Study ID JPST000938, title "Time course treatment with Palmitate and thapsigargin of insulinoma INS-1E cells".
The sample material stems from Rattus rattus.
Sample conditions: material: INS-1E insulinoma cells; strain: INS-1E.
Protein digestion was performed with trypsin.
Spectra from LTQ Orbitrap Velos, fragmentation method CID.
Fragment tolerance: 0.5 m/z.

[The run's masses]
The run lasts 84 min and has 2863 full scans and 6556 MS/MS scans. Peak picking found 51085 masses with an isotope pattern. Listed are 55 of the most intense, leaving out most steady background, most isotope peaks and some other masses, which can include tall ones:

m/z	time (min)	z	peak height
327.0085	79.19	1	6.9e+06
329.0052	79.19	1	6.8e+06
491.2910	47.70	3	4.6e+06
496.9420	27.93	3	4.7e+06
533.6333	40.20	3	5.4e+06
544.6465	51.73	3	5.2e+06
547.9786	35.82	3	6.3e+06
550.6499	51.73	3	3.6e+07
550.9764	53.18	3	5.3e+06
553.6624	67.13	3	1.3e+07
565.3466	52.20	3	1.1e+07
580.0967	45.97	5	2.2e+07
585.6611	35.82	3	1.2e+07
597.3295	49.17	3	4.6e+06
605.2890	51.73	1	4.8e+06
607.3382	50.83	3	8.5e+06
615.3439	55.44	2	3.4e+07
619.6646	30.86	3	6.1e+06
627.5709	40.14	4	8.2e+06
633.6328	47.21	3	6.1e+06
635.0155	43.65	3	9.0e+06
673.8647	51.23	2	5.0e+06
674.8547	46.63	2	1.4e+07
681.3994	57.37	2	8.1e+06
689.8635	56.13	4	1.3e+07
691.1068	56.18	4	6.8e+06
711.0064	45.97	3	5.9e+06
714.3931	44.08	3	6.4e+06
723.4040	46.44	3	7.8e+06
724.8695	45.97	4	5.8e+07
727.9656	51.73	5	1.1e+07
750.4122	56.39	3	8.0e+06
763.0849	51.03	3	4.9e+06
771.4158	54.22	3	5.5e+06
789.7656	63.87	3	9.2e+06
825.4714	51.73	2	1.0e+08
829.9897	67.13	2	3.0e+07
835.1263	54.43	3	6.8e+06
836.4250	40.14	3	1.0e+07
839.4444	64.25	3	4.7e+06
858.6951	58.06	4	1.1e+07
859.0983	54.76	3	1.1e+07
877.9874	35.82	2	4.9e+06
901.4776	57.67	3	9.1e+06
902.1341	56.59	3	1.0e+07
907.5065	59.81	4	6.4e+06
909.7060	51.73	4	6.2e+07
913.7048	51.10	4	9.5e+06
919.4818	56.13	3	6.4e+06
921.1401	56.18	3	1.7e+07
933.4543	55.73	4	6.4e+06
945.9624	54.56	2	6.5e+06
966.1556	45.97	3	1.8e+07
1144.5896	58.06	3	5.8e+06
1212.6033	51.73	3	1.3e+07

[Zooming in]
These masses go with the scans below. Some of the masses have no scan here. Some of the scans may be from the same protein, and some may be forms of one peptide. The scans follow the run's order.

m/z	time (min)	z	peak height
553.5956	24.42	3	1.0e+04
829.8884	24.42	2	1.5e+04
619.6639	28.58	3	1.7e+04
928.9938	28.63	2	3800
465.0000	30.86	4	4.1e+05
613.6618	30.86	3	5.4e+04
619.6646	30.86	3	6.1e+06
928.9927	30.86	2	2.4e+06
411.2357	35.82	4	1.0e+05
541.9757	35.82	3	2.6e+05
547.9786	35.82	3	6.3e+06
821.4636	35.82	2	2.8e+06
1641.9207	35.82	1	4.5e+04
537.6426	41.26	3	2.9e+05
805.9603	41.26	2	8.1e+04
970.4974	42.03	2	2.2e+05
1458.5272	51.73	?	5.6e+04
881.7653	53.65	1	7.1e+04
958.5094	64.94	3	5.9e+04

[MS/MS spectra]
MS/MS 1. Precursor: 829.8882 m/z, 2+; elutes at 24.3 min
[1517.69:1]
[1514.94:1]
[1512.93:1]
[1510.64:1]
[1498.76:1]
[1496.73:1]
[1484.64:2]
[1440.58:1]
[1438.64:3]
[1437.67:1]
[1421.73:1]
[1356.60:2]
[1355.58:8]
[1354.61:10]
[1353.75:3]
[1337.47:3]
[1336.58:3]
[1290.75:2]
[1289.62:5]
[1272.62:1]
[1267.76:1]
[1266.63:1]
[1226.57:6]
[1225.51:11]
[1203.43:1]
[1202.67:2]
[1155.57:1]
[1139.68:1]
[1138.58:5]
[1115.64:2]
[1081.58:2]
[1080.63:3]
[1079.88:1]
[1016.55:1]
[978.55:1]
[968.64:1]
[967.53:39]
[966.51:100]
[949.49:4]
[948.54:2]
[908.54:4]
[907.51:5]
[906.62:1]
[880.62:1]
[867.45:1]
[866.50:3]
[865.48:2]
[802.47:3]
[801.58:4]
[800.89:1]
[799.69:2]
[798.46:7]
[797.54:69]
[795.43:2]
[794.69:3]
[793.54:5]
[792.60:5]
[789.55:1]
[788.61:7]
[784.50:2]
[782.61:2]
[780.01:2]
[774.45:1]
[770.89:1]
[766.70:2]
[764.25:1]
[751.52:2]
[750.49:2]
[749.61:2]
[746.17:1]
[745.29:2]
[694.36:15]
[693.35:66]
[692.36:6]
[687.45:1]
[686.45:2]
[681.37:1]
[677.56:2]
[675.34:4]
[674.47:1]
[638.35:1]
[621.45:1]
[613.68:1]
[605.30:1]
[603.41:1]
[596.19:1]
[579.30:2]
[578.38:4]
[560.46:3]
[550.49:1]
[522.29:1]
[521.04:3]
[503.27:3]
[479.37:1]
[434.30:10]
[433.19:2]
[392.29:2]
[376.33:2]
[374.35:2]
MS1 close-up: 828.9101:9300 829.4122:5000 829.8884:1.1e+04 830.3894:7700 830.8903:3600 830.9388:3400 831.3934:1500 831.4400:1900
Ion assignments: 966.51 -> y8 | 1225.51 -> y11 | 434.30 -> b1 | 578.38 -> b3 | 693.35 -> b4 | 1484.64 -> b11 | 433.19 -> y3-NH3 | 948.54 -> y8-H2O | 949.49 -> y8-NH3 | 560.46 -> b3-H2O | 675.34 -> b4-H2O | 579.30 -> b3 isotope | 694.36 -> b4 isotope | 967.53 -> y8 isotope | 1226.57 -> y11 isotope
Best hit: [iTRAQ8plex]-ESGDPSTC[Carbamidomethyl]AFQR (99%)

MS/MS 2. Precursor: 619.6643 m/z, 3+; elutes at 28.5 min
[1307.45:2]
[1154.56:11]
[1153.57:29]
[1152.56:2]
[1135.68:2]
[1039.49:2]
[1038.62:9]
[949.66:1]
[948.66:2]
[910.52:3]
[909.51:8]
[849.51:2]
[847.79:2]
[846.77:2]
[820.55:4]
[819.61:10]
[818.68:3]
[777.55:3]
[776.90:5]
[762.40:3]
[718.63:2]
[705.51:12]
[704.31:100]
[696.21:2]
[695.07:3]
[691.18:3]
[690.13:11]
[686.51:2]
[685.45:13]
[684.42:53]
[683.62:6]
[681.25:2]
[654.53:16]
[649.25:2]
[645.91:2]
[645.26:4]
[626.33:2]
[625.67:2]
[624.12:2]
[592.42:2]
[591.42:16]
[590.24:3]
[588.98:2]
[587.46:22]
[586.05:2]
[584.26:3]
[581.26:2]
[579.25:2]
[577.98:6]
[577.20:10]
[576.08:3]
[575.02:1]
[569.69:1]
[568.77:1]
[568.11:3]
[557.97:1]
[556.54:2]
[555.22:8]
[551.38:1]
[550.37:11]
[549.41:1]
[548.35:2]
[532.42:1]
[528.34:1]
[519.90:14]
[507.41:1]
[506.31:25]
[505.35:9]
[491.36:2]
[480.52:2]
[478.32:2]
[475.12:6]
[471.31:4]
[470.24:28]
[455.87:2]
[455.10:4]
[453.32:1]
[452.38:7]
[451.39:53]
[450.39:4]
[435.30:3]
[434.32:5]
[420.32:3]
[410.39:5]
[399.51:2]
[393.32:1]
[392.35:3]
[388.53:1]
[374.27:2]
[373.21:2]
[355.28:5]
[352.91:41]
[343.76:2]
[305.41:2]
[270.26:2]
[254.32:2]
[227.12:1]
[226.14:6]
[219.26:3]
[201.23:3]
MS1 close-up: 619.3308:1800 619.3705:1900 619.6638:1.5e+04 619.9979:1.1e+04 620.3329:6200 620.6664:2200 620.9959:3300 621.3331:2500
Ion assignments: 451.39 -> y1 | 550.37 -> y2 | 352.91 -> y4^2 | 819.61 -> y5 | 410.39 -> y5^2 | 948.66 -> y6 | 587.46 -> y8^2 | 392.35 -> b1 | 555.22 -> b2 | 684.42 -> b3 | 909.51 -> b5 | 1038.62 -> b6 | 519.90 -> b6^2 | 1153.57 -> b7 | 577.20 -> b7^2 | 654.53 -> b9^2 | 434.32 -> y1-NH3 | 704.31 -> y4 or b10^2 | 452.38 -> y1 isotope | 551.38 -> y2 isotope | 685.45 -> b3 isotope | 820.55 -> y5 isotope | 910.52 -> b5 isotope | 949.66 -> y6 isotope | 1039.49 -> b6 isotope | 1154.56 -> b7 isotope
Best hit: [iTRAQ8plex]-SYEPQEDPGVK[iTRAQ8plex] (99%)

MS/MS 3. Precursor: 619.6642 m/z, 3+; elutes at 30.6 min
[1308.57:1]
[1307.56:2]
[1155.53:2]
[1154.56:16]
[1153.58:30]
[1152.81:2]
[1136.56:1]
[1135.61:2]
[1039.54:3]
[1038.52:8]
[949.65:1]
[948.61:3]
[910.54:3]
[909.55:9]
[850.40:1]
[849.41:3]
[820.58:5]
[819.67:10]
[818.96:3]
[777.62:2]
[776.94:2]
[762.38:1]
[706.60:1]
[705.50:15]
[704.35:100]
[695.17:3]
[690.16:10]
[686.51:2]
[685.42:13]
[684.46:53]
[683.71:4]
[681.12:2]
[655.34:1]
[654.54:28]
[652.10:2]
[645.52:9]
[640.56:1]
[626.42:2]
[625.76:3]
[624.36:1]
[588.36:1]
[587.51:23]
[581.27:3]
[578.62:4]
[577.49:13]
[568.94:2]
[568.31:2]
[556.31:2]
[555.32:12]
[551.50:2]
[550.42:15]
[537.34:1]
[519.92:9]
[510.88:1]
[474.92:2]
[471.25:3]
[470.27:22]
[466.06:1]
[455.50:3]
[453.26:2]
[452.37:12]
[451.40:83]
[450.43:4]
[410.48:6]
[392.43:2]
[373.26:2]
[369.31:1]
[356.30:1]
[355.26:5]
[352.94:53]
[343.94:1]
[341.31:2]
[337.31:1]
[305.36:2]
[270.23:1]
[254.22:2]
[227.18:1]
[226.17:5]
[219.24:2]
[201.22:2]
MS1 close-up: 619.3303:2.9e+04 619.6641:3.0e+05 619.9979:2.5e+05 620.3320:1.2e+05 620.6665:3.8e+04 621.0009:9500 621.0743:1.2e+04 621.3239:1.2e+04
The same precursor as scan 2, but 2 min later. The peaks in common include that scan's b9^2, y1, y2, y4^2, y5, y5^2, y6 and y8^2.
Ion assignments: 451.40 -> y1 | 226.17 -> y1^2 | 550.42 -> y2 | 352.94 -> y4^2 | 819.67 -> y5 | 410.48 -> y5^2 | 948.61 -> y6 | 474.92 -> y6^2 | 587.51 -> y8^2 | 652.10 -> y9^2 | 392.43 -> b1 | 555.32 -> b2 | 684.46 -> b3 | 909.55 -> b5 | 455.50 -> b5^2 | 1038.52 -> b6 | 519.92 -> b6^2 | 1153.58 -> b7 | 577.49 -> b7^2 | 625.76 -> b8^2 | 654.54 -> b9^2 | 645.52 -> b9-H2O^2 | 452.37 -> y1 isotope | 551.50 -> y2 isotope | 556.31 -> b2 isotope | 685.42 -> b3 isotope | 820.58 -> y5 isotope | 910.54 -> b5 isotope | 949.65 -> y6 isotope | 1039.54 -> b6 isotope | 1154.56 -> b7 isotope
Best hit: [iTRAQ8plex]-SYEPQEDPGVK[iTRAQ8plex] (99%)

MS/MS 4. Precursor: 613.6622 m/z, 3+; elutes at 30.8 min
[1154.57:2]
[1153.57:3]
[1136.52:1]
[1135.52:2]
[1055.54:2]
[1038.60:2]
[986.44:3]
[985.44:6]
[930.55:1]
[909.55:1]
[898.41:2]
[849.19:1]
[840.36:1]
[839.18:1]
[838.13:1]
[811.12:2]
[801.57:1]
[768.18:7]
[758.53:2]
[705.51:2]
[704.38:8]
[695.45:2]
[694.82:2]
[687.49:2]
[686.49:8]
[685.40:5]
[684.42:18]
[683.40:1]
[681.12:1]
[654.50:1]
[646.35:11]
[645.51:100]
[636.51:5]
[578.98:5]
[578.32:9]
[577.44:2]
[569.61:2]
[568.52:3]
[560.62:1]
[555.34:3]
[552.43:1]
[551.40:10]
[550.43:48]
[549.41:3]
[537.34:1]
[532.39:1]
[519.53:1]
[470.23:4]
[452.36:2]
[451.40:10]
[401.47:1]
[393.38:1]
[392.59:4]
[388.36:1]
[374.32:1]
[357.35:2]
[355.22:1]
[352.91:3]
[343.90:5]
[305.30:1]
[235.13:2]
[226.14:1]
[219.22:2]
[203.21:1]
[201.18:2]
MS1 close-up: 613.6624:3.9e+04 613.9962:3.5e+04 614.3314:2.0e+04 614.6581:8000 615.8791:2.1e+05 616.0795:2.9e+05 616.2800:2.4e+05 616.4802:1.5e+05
Compared with scan 3, this peptide measures about 18.01 Da lighter. The peaks in common include scan 3's b2, b3, y1, y2 and y4^2. Moved by the same mass, divided by the ion's charge: that scan's b7^2 to 568.52, b9^2 to 645.51, y8^2 to 578.32.
Ion assignments: 451.40 -> y1 | 550.43 -> y2 | 704.38 -> y4 | 352.91 -> y4^2 | 578.32 -> y8^2 | 555.34 -> b2 | 684.42 -> b3 | 568.52 -> b7^2 | 645.51 -> b9^2 | 636.51 -> b9-H2O^2 | 452.36 -> y1 isotope | 551.40 -> y2 isotope | 685.40 -> b3 isotope | 705.51 -> y4 isotope
Best hit: [iTRAQ8plex]-SYEPQED[Dehydrated]PGVK[iTRAQ8plex] (80%)

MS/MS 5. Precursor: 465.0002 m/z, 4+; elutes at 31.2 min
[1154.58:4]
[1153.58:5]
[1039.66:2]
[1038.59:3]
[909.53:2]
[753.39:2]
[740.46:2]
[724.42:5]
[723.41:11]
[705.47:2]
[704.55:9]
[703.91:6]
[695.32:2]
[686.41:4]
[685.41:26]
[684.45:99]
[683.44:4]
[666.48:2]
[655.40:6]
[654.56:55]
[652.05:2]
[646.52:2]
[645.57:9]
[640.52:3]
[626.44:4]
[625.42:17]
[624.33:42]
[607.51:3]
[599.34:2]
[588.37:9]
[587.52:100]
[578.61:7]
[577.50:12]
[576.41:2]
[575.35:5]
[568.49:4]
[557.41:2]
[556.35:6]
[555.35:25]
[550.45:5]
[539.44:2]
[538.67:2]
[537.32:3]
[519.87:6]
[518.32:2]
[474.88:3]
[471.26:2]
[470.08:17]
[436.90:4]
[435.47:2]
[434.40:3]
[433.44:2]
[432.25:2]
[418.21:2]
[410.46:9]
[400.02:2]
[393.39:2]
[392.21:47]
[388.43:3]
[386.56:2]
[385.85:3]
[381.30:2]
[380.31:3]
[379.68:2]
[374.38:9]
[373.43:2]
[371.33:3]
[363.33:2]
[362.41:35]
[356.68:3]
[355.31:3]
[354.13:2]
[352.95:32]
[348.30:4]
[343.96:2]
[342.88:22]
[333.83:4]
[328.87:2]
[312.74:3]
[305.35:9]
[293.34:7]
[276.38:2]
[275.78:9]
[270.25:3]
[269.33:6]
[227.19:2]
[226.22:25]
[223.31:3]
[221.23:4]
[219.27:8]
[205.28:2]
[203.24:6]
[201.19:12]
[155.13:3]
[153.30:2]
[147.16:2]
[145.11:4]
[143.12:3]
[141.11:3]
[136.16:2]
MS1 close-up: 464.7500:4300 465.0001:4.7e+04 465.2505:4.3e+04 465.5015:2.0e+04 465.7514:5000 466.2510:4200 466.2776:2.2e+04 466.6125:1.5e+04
Same neutral mass as scan 2, at another charge, but 3 min later. The peaks in common include scan 2's b6, b7, b7^2, b9^2, y2, y4^2, y5^2 and y8^2.
Ion assignments: 226.22 -> y1^2 | 550.45 -> y2 | 275.78 -> y2^2 | 607.51 -> y3 | 704.55 -> y4 | 352.95 -> y4^2 | 410.46 -> y5^2 | 474.88 -> y6^2 | 587.52 -> y8^2 | 392.21 -> b1 | 555.35 -> b2 | 684.45 -> b3 | 342.88 -> b3^2 | 909.53 -> b5 | 1038.59 -> b6 | 1153.58 -> b7 | 577.50 -> b7^2 | 654.56 -> b9^2 | 537.32 -> b2-H2O | 666.48 -> b3-H2O | 645.57 -> b9-H2O^2 | 136.16 -> immonium Y | 393.39 -> b1 isotope | 556.35 -> b2 isotope | 685.41 -> b3 isotope | 705.47 -> y4 isotope | 1039.66 -> b6 isotope | 1154.58 -> b7 isotope
Best hit: [iTRAQ8plex]-SYEPQEDPGVK[iTRAQ8plex] (99%)

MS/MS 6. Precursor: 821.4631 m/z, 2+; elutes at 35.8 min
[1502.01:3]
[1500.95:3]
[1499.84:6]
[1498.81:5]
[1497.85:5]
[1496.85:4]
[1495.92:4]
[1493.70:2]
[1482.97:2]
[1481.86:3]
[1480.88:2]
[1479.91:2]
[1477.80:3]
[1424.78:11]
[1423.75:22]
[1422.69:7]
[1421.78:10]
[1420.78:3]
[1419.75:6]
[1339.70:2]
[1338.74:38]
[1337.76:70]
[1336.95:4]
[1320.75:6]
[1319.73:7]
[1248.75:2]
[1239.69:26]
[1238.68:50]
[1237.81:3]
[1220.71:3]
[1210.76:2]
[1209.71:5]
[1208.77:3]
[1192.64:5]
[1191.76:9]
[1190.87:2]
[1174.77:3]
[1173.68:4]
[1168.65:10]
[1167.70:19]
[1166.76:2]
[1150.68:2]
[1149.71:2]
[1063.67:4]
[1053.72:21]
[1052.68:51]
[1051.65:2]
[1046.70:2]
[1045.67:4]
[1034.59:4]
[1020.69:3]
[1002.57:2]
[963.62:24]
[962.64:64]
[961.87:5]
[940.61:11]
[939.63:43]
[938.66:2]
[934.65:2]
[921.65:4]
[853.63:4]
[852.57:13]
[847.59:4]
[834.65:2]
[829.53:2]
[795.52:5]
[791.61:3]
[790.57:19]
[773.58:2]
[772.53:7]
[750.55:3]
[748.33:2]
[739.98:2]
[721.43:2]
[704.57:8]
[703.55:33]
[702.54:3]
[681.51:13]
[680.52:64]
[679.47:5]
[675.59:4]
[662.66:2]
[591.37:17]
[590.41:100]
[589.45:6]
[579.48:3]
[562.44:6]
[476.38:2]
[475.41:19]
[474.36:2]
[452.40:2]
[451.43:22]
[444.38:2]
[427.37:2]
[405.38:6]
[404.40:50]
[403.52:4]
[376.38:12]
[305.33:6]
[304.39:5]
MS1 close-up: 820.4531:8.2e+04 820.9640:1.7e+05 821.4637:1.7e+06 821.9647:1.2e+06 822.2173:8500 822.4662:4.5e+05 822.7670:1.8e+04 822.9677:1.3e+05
Ion assignments: 451.43 -> y1 | 579.48 -> y2 | 680.52 -> y3 | 795.52 -> y4 | 852.57 -> y5 | 939.63 -> y6 | 1052.68 -> y7 | 1167.70 -> y8 | 1238.68 -> y9 | 404.40 -> b1 | 475.41 -> b2 | 590.41 -> b3 | 703.55 -> b4 | 790.57 -> b5 | 847.59 -> b6 | 962.64 -> b7 | 1063.67 -> b8 | 1191.76 -> b9 | 921.65 -> y6-H2O | 1034.59 -> y7-H2O | 1149.71 -> y8-H2O | 1150.68 -> y8-NH3 | 1220.71 -> y9-H2O | 772.53 -> b5-H2O | 829.53 -> b6-H2O | 1045.67 -> b8-H2O | 1173.68 -> b9-H2O | 376.38 -> a1 | 675.59 -> a4 | 934.65 -> a7 | 405.38 -> b1 isotope | 452.40 -> y1 isotope | 476.38 -> b2 isotope | 591.37 -> b3 isotope | 681.51 -> y3 isotope | 704.57 -> b4 isotope | 773.58 -> b5-H2O isotope | 791.61 -> b5 isotope | 853.63 -> y5 isotope | 940.61 -> y6 isotope | 963.62 -> b7 isotope | 1046.70 -> b8-H2O isotope | 1053.72 -> y7 isotope | 1168.65 -> y8 isotope | 1192.64 -> b9 isotope | 1239.69 -> y9 isotope
Best hit: [iTRAQ8plex]-VADISGDTQK[iTRAQ8plex] (99%)

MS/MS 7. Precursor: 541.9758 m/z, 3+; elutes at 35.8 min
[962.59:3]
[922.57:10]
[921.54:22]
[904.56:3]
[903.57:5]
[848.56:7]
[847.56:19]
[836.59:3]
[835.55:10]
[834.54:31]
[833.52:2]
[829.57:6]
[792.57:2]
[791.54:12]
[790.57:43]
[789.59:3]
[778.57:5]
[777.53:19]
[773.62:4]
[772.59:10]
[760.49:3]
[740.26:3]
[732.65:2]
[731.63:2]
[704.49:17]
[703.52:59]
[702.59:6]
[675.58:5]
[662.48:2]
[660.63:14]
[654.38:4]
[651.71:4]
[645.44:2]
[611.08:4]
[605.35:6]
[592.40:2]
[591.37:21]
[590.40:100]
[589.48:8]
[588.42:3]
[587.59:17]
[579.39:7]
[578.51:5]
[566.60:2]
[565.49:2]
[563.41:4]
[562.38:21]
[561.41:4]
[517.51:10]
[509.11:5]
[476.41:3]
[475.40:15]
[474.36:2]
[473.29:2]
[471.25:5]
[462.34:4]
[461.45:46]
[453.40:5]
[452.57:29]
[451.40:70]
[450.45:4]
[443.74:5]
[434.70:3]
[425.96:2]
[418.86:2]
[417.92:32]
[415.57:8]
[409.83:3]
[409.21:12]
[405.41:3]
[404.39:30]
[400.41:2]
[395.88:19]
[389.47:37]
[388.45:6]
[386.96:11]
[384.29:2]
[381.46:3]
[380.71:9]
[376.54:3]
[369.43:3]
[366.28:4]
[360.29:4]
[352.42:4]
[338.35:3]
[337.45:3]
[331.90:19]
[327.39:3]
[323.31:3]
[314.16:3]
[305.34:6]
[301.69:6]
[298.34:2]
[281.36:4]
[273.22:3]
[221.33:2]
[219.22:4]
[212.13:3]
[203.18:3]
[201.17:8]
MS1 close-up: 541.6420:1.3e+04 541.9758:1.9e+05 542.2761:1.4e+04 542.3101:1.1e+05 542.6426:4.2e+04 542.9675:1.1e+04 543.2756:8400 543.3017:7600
Relative to scan 6, the neutral mass is about 18.01 Da lighter. Shared peaks include that scan's b2, b3, b4, b5, b6, b7, y1 and y2. Shifted by that mass: scan 6's y3 to 662.48, y4 to 777.53, y5 to 834.54, y6 to 921.54.
Ion assignments: 451.40 -> y1 | 579.39 -> y2 | 662.48 -> y3 | 331.90 -> y3^2 | 777.53 -> y4 | 389.47 -> y4^2 | 834.54 -> y5 | 417.92 -> y5^2 | 921.54 -> y6 | 461.45 -> y6^2 | 404.39 -> b1 | 475.40 -> b2 | 590.40 -> b3 | 703.52 -> b4 | 790.57 -> b5 | 395.88 -> b5^2 | 847.56 -> b6 | 962.59 -> b7 | 587.59 -> b9^2 | 386.96 -> b5-H2O^2 | 562.38 -> a3 or y2-NH3 | 405.41 -> b1 isotope | 452.57 -> y1 isotope | 476.41 -> b2 isotope | 591.37 -> b3 isotope | 704.49 -> b4 isotope | 778.57 -> y4 isotope | 791.54 -> b5 isotope | 835.55 -> y5 isotope | 848.56 -> b6 isotope | 922.57 -> y6 isotope
Best hit: [iTRAQ8plex]-VADISGDT[Dehydrated]QK[iTRAQ8plex] (90%)

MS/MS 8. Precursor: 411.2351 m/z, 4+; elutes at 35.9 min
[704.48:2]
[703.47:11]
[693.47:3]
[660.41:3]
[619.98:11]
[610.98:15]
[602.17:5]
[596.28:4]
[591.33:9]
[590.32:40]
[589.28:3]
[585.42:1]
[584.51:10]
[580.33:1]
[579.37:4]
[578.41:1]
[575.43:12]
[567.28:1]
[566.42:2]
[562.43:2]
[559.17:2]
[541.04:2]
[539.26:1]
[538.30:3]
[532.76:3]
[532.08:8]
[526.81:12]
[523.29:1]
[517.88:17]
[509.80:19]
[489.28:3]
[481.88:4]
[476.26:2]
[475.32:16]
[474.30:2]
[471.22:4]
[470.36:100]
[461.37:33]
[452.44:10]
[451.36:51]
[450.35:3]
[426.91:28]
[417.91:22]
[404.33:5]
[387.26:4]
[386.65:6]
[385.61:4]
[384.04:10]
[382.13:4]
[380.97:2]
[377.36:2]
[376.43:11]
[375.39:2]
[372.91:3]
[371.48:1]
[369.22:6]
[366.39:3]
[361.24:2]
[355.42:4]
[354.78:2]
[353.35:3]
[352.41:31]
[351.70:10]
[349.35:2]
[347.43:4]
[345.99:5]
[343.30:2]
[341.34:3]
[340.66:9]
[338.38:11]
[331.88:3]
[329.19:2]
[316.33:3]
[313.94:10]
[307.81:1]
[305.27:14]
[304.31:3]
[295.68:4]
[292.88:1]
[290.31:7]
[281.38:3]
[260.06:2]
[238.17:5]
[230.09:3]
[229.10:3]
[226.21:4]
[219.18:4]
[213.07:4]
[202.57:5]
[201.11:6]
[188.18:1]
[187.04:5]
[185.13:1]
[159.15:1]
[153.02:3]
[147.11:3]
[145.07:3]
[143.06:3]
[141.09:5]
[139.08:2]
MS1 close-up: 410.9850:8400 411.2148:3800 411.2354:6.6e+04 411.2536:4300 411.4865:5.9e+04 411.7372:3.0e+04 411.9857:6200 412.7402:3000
Same neutral mass as scan 6, at another charge and at about the same time. The peaks in common include scan 6's b1, b2, b3, b4, y1 and y2.
Ion assignments: 451.36 -> y1 | 579.37 -> y2 | 340.66 -> y3^2 | 426.91 -> y5^2 | 470.36 -> y6^2 | 526.81 -> y7^2 | 584.51 -> y8^2 | 619.98 -> y9^2 | 404.33 -> b1 | 475.32 -> b2 | 590.32 -> b3 | 703.47 -> b4 | 352.41 -> b4^2 | 417.91 -> y5-H2O^2 | 461.37 -> y6-H2O^2 | 517.88 -> y7-H2O^2 | 575.43 -> y8-H2O^2 | 610.98 -> y9-H2O^2 | 376.43 -> a1 | 452.44 -> y1 isotope | 476.26 -> b2 isotope | 580.33 -> y2 isotope | 591.33 -> b3 isotope | 704.48 -> b4 isotope
Best hit: [iTRAQ8plex]-VADISGDTQK[iTRAQ8plex] (99%)

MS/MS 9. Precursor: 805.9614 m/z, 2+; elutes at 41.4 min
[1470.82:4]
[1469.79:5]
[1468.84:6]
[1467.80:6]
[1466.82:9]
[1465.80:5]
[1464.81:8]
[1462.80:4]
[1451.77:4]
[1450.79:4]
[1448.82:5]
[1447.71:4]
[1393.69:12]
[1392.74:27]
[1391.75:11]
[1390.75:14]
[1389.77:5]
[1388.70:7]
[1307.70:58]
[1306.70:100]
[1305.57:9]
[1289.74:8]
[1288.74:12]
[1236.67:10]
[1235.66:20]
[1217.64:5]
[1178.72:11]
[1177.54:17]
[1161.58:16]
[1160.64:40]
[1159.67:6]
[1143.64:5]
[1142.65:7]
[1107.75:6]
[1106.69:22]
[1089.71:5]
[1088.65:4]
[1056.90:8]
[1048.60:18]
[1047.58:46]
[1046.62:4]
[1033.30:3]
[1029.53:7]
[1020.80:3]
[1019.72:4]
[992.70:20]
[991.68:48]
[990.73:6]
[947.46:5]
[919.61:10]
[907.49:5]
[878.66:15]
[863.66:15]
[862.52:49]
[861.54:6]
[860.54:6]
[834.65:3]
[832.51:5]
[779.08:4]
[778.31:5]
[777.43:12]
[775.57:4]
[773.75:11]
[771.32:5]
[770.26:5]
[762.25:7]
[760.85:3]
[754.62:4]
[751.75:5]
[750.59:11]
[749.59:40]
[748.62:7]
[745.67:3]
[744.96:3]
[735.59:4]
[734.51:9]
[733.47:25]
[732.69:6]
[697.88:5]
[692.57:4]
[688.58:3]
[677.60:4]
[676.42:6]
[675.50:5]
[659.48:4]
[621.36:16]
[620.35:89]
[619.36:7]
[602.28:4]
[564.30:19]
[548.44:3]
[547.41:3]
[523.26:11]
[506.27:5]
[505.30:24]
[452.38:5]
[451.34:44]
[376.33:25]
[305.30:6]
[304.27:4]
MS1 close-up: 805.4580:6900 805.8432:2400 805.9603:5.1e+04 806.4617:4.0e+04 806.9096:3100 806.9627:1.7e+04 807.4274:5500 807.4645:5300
Ion assignments: 451.34 -> y1 | 692.57 -> y3 | 749.59 -> y4 | 878.66 -> y5 | 991.68 -> y6 | 1106.69 -> y7 | 1235.66 -> y8 | 376.33 -> b1 | 505.30 -> b2 | 620.35 -> b3 | 733.47 -> b4 | 862.52 -> b5 | 919.61 -> b6 | 1047.58 -> b7 | 1160.64 -> b8 | 547.41 -> y2-NH3 | 675.50 -> y3-NH3 | 860.54 -> y5-H2O | 1088.65 -> y7-H2O | 1089.71 -> y7-NH3 | 1217.64 -> y8-H2O | 602.28 -> b3-H2O | 1029.53 -> b7-H2O | 1142.65 -> b8-H2O | 452.38 -> y1 isotope | 506.27 -> b2 isotope | 621.36 -> b3 isotope | 734.51 -> b4 isotope | 750.59 -> y4 isotope | 863.66 -> b5 isotope | 992.70 -> y6 isotope | 1048.60 -> b7 isotope | 1107.75 -> y7 isotope | 1161.58 -> b8 isotope | 1236.67 -> y8 isotope
Best hit: [iTRAQ8plex]-AEDLEGQIK[iTRAQ8plex] (99%)

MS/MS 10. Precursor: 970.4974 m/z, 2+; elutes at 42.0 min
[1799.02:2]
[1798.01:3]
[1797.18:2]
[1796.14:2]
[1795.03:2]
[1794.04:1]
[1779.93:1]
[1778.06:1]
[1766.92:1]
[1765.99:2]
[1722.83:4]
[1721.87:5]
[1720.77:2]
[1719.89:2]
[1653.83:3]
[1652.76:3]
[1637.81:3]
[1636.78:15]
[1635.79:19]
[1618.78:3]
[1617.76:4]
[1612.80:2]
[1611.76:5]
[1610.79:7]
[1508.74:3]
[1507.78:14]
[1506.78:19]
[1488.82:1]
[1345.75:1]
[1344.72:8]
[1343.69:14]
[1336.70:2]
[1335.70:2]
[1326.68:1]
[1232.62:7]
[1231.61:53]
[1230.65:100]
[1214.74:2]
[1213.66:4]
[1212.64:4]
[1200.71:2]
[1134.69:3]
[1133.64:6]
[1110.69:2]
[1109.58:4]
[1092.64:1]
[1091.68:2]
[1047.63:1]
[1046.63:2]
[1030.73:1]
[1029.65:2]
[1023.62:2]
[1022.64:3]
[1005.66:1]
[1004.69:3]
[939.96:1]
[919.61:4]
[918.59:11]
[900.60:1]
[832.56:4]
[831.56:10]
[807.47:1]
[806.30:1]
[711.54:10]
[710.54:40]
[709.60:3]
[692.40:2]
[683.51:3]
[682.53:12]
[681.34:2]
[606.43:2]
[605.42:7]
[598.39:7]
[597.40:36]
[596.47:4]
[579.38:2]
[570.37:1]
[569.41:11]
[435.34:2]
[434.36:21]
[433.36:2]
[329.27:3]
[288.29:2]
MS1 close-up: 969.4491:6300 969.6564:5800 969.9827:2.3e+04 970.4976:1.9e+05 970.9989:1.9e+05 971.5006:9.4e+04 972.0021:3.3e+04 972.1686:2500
Ion assignments: 288.29 -> y2 | 605.42 -> y5 | 831.56 -> y7 | 918.59 -> y8 | 1133.64 -> y10 | 1230.65 -> y11 | 1343.69 -> y12 | 1506.78 -> y13 | 434.36 -> b1 | 597.40 -> b2 | 710.54 -> b3 | 1022.64 -> b6 | 1109.58 -> b7 | 1335.70 -> b9 | 1652.76 -> b12 | 1765.99 -> b13 | 1212.64 -> y11-H2O | 1213.66 -> y11-NH3 | 1004.69 -> b6-H2O | 1091.68 -> b7-H2O | 1635.79 -> b12-NH3 | 569.41 -> a2 | 682.53 -> a3 | 435.34 -> b1 isotope | 598.39 -> b2 isotope | 606.43 -> y5 isotope | 711.54 -> b3 isotope | 832.56 -> y7 isotope | 919.61 -> y8 isotope | 1023.62 -> b6 isotope | 1110.69 -> b7 isotope | 1134.69 -> y10 isotope | 1214.74 -> y11-NH3 isotope | 1231.61 -> y11 isotope | 1336.70 -> b9 isotope | 1344.72 -> y12 isotope | 1507.78 -> y13 isotope | 1636.78 -> b12-NH3 isotope | 1653.83 -> b12 isotope | 1766.92 -> b13 isotope
Best hit: [iTRAQ8plex]-EYLPSQSPESTELR (99%)

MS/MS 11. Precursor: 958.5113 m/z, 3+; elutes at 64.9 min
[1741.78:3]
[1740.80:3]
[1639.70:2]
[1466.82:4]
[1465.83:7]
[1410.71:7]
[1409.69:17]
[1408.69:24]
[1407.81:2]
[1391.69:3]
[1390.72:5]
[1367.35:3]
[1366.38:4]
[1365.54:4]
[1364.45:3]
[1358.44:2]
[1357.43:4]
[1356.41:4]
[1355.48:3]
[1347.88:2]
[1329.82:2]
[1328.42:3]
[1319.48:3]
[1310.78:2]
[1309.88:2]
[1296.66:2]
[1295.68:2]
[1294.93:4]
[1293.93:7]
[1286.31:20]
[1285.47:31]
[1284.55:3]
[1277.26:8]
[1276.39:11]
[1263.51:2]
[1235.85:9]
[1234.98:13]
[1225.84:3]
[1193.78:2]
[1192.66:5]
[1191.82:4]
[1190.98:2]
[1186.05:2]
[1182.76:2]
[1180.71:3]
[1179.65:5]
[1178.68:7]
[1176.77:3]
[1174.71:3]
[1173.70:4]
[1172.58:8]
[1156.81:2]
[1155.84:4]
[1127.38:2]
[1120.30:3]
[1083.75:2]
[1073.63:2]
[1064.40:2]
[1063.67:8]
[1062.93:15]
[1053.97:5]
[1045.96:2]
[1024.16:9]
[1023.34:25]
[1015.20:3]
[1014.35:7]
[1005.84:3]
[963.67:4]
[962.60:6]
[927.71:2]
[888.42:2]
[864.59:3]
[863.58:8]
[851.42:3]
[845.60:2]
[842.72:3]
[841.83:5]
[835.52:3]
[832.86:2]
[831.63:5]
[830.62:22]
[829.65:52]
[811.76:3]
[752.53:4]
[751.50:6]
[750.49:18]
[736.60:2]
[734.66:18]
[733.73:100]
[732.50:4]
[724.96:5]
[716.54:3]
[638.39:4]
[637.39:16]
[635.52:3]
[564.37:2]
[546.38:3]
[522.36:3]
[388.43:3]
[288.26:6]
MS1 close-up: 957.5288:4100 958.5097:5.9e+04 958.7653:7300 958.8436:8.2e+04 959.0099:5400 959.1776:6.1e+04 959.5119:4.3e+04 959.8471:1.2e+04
Ion assignments: 288.26 -> y2 | 716.54 -> y6 | 829.65 -> y7 | 1073.63 -> y9 | 1172.58 -> y10 | 1465.83 -> y12 | 733.73 -> y12^2 | 1062.93 -> y18^2 | 1120.30 -> y19^2 | 1234.98 -> y22^2 | 564.37 -> b3 | 635.52 -> b4 | 750.49 -> b5 | 863.58 -> b6 | 962.60 -> b7 | 1063.67 -> b8 | 1192.66 -> b9 | 1408.69 -> b11 | 1023.34 -> b16^2 | 546.38 -> b3-H2O | 732.50 -> b5-H2O | 845.60 -> b6-H2O | 751.50 -> b5 isotope | 830.62 -> y7 isotope | 864.59 -> b6 isotope | 963.67 -> b7 isotope | 1173.70 -> y10 isotope | 1193.78 -> b9 isotope | 1409.69 -> b11 isotope | 1466.82 -> y12 isotope
Best hit: [iTRAQ8plex]-TSAADLVTETDHRVEDLIVSELR (99%)

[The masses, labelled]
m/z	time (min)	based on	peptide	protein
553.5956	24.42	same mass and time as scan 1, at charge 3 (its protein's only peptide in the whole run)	[iTRAQ8plex]-ESGDPSTC[Carbamidomethyl]AFQR	Spp2 (rests on one peptide)
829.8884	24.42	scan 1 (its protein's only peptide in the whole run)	[iTRAQ8plex]-ESGDPSTC[Carbamidomethyl]AFQR	Spp2 (rests on one peptide)
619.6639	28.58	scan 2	[iTRAQ8plex]-SYEPQEDPGVK[iTRAQ8plex]	Taldo1
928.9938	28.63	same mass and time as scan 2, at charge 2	[iTRAQ8plex]-SYEPQEDPGVK[iTRAQ8plex]	Taldo1
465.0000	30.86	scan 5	[iTRAQ8plex]-SYEPQEDPGVK[iTRAQ8plex]	Taldo1
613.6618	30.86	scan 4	[iTRAQ8plex]-SYEPQED[Dehydrated]PGVK[iTRAQ8plex] (uncertain)	Taldo1, if the peptide is right
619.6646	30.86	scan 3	[iTRAQ8plex]-SYEPQEDPGVK[iTRAQ8plex]	Taldo1
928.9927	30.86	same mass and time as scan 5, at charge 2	[iTRAQ8plex]-SYEPQEDPGVK[iTRAQ8plex]	Taldo1
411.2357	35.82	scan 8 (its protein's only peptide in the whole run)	[iTRAQ8plex]-VADISGDTQK[iTRAQ8plex]	Snd1 (rests on one peptide)
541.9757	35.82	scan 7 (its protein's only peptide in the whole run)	[iTRAQ8plex]-VADISGDT[Dehydrated]QK[iTRAQ8plex]	Snd1 (rests on one peptide)
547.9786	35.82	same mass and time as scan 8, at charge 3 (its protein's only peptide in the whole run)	[iTRAQ8plex]-VADISGDTQK[iTRAQ8plex]	Snd1 (rests on one peptide)
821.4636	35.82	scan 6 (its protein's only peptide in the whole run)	[iTRAQ8plex]-VADISGDTQK[iTRAQ8plex]	Snd1 (rests on one peptide)
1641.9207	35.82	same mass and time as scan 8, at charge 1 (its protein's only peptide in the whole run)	[iTRAQ8plex]-VADISGDTQK[iTRAQ8plex]	Snd1 (rests on one peptide)
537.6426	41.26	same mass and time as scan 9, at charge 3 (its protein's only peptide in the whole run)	[iTRAQ8plex]-AEDLEGQIK[iTRAQ8plex]	Eea1 (rests on one peptide)
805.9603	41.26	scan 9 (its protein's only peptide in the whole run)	[iTRAQ8plex]-AEDLEGQIK[iTRAQ8plex]	Eea1 (rests on one peptide)
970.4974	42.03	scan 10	[iTRAQ8plex]-EYLPSQSPESTELR	Syne2
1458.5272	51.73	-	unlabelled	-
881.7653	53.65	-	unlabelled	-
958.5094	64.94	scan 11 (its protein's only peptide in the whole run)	[iTRAQ8plex]-TSAADLVTETDHRVEDLIVSELR	Impa2 (rests on one peptide)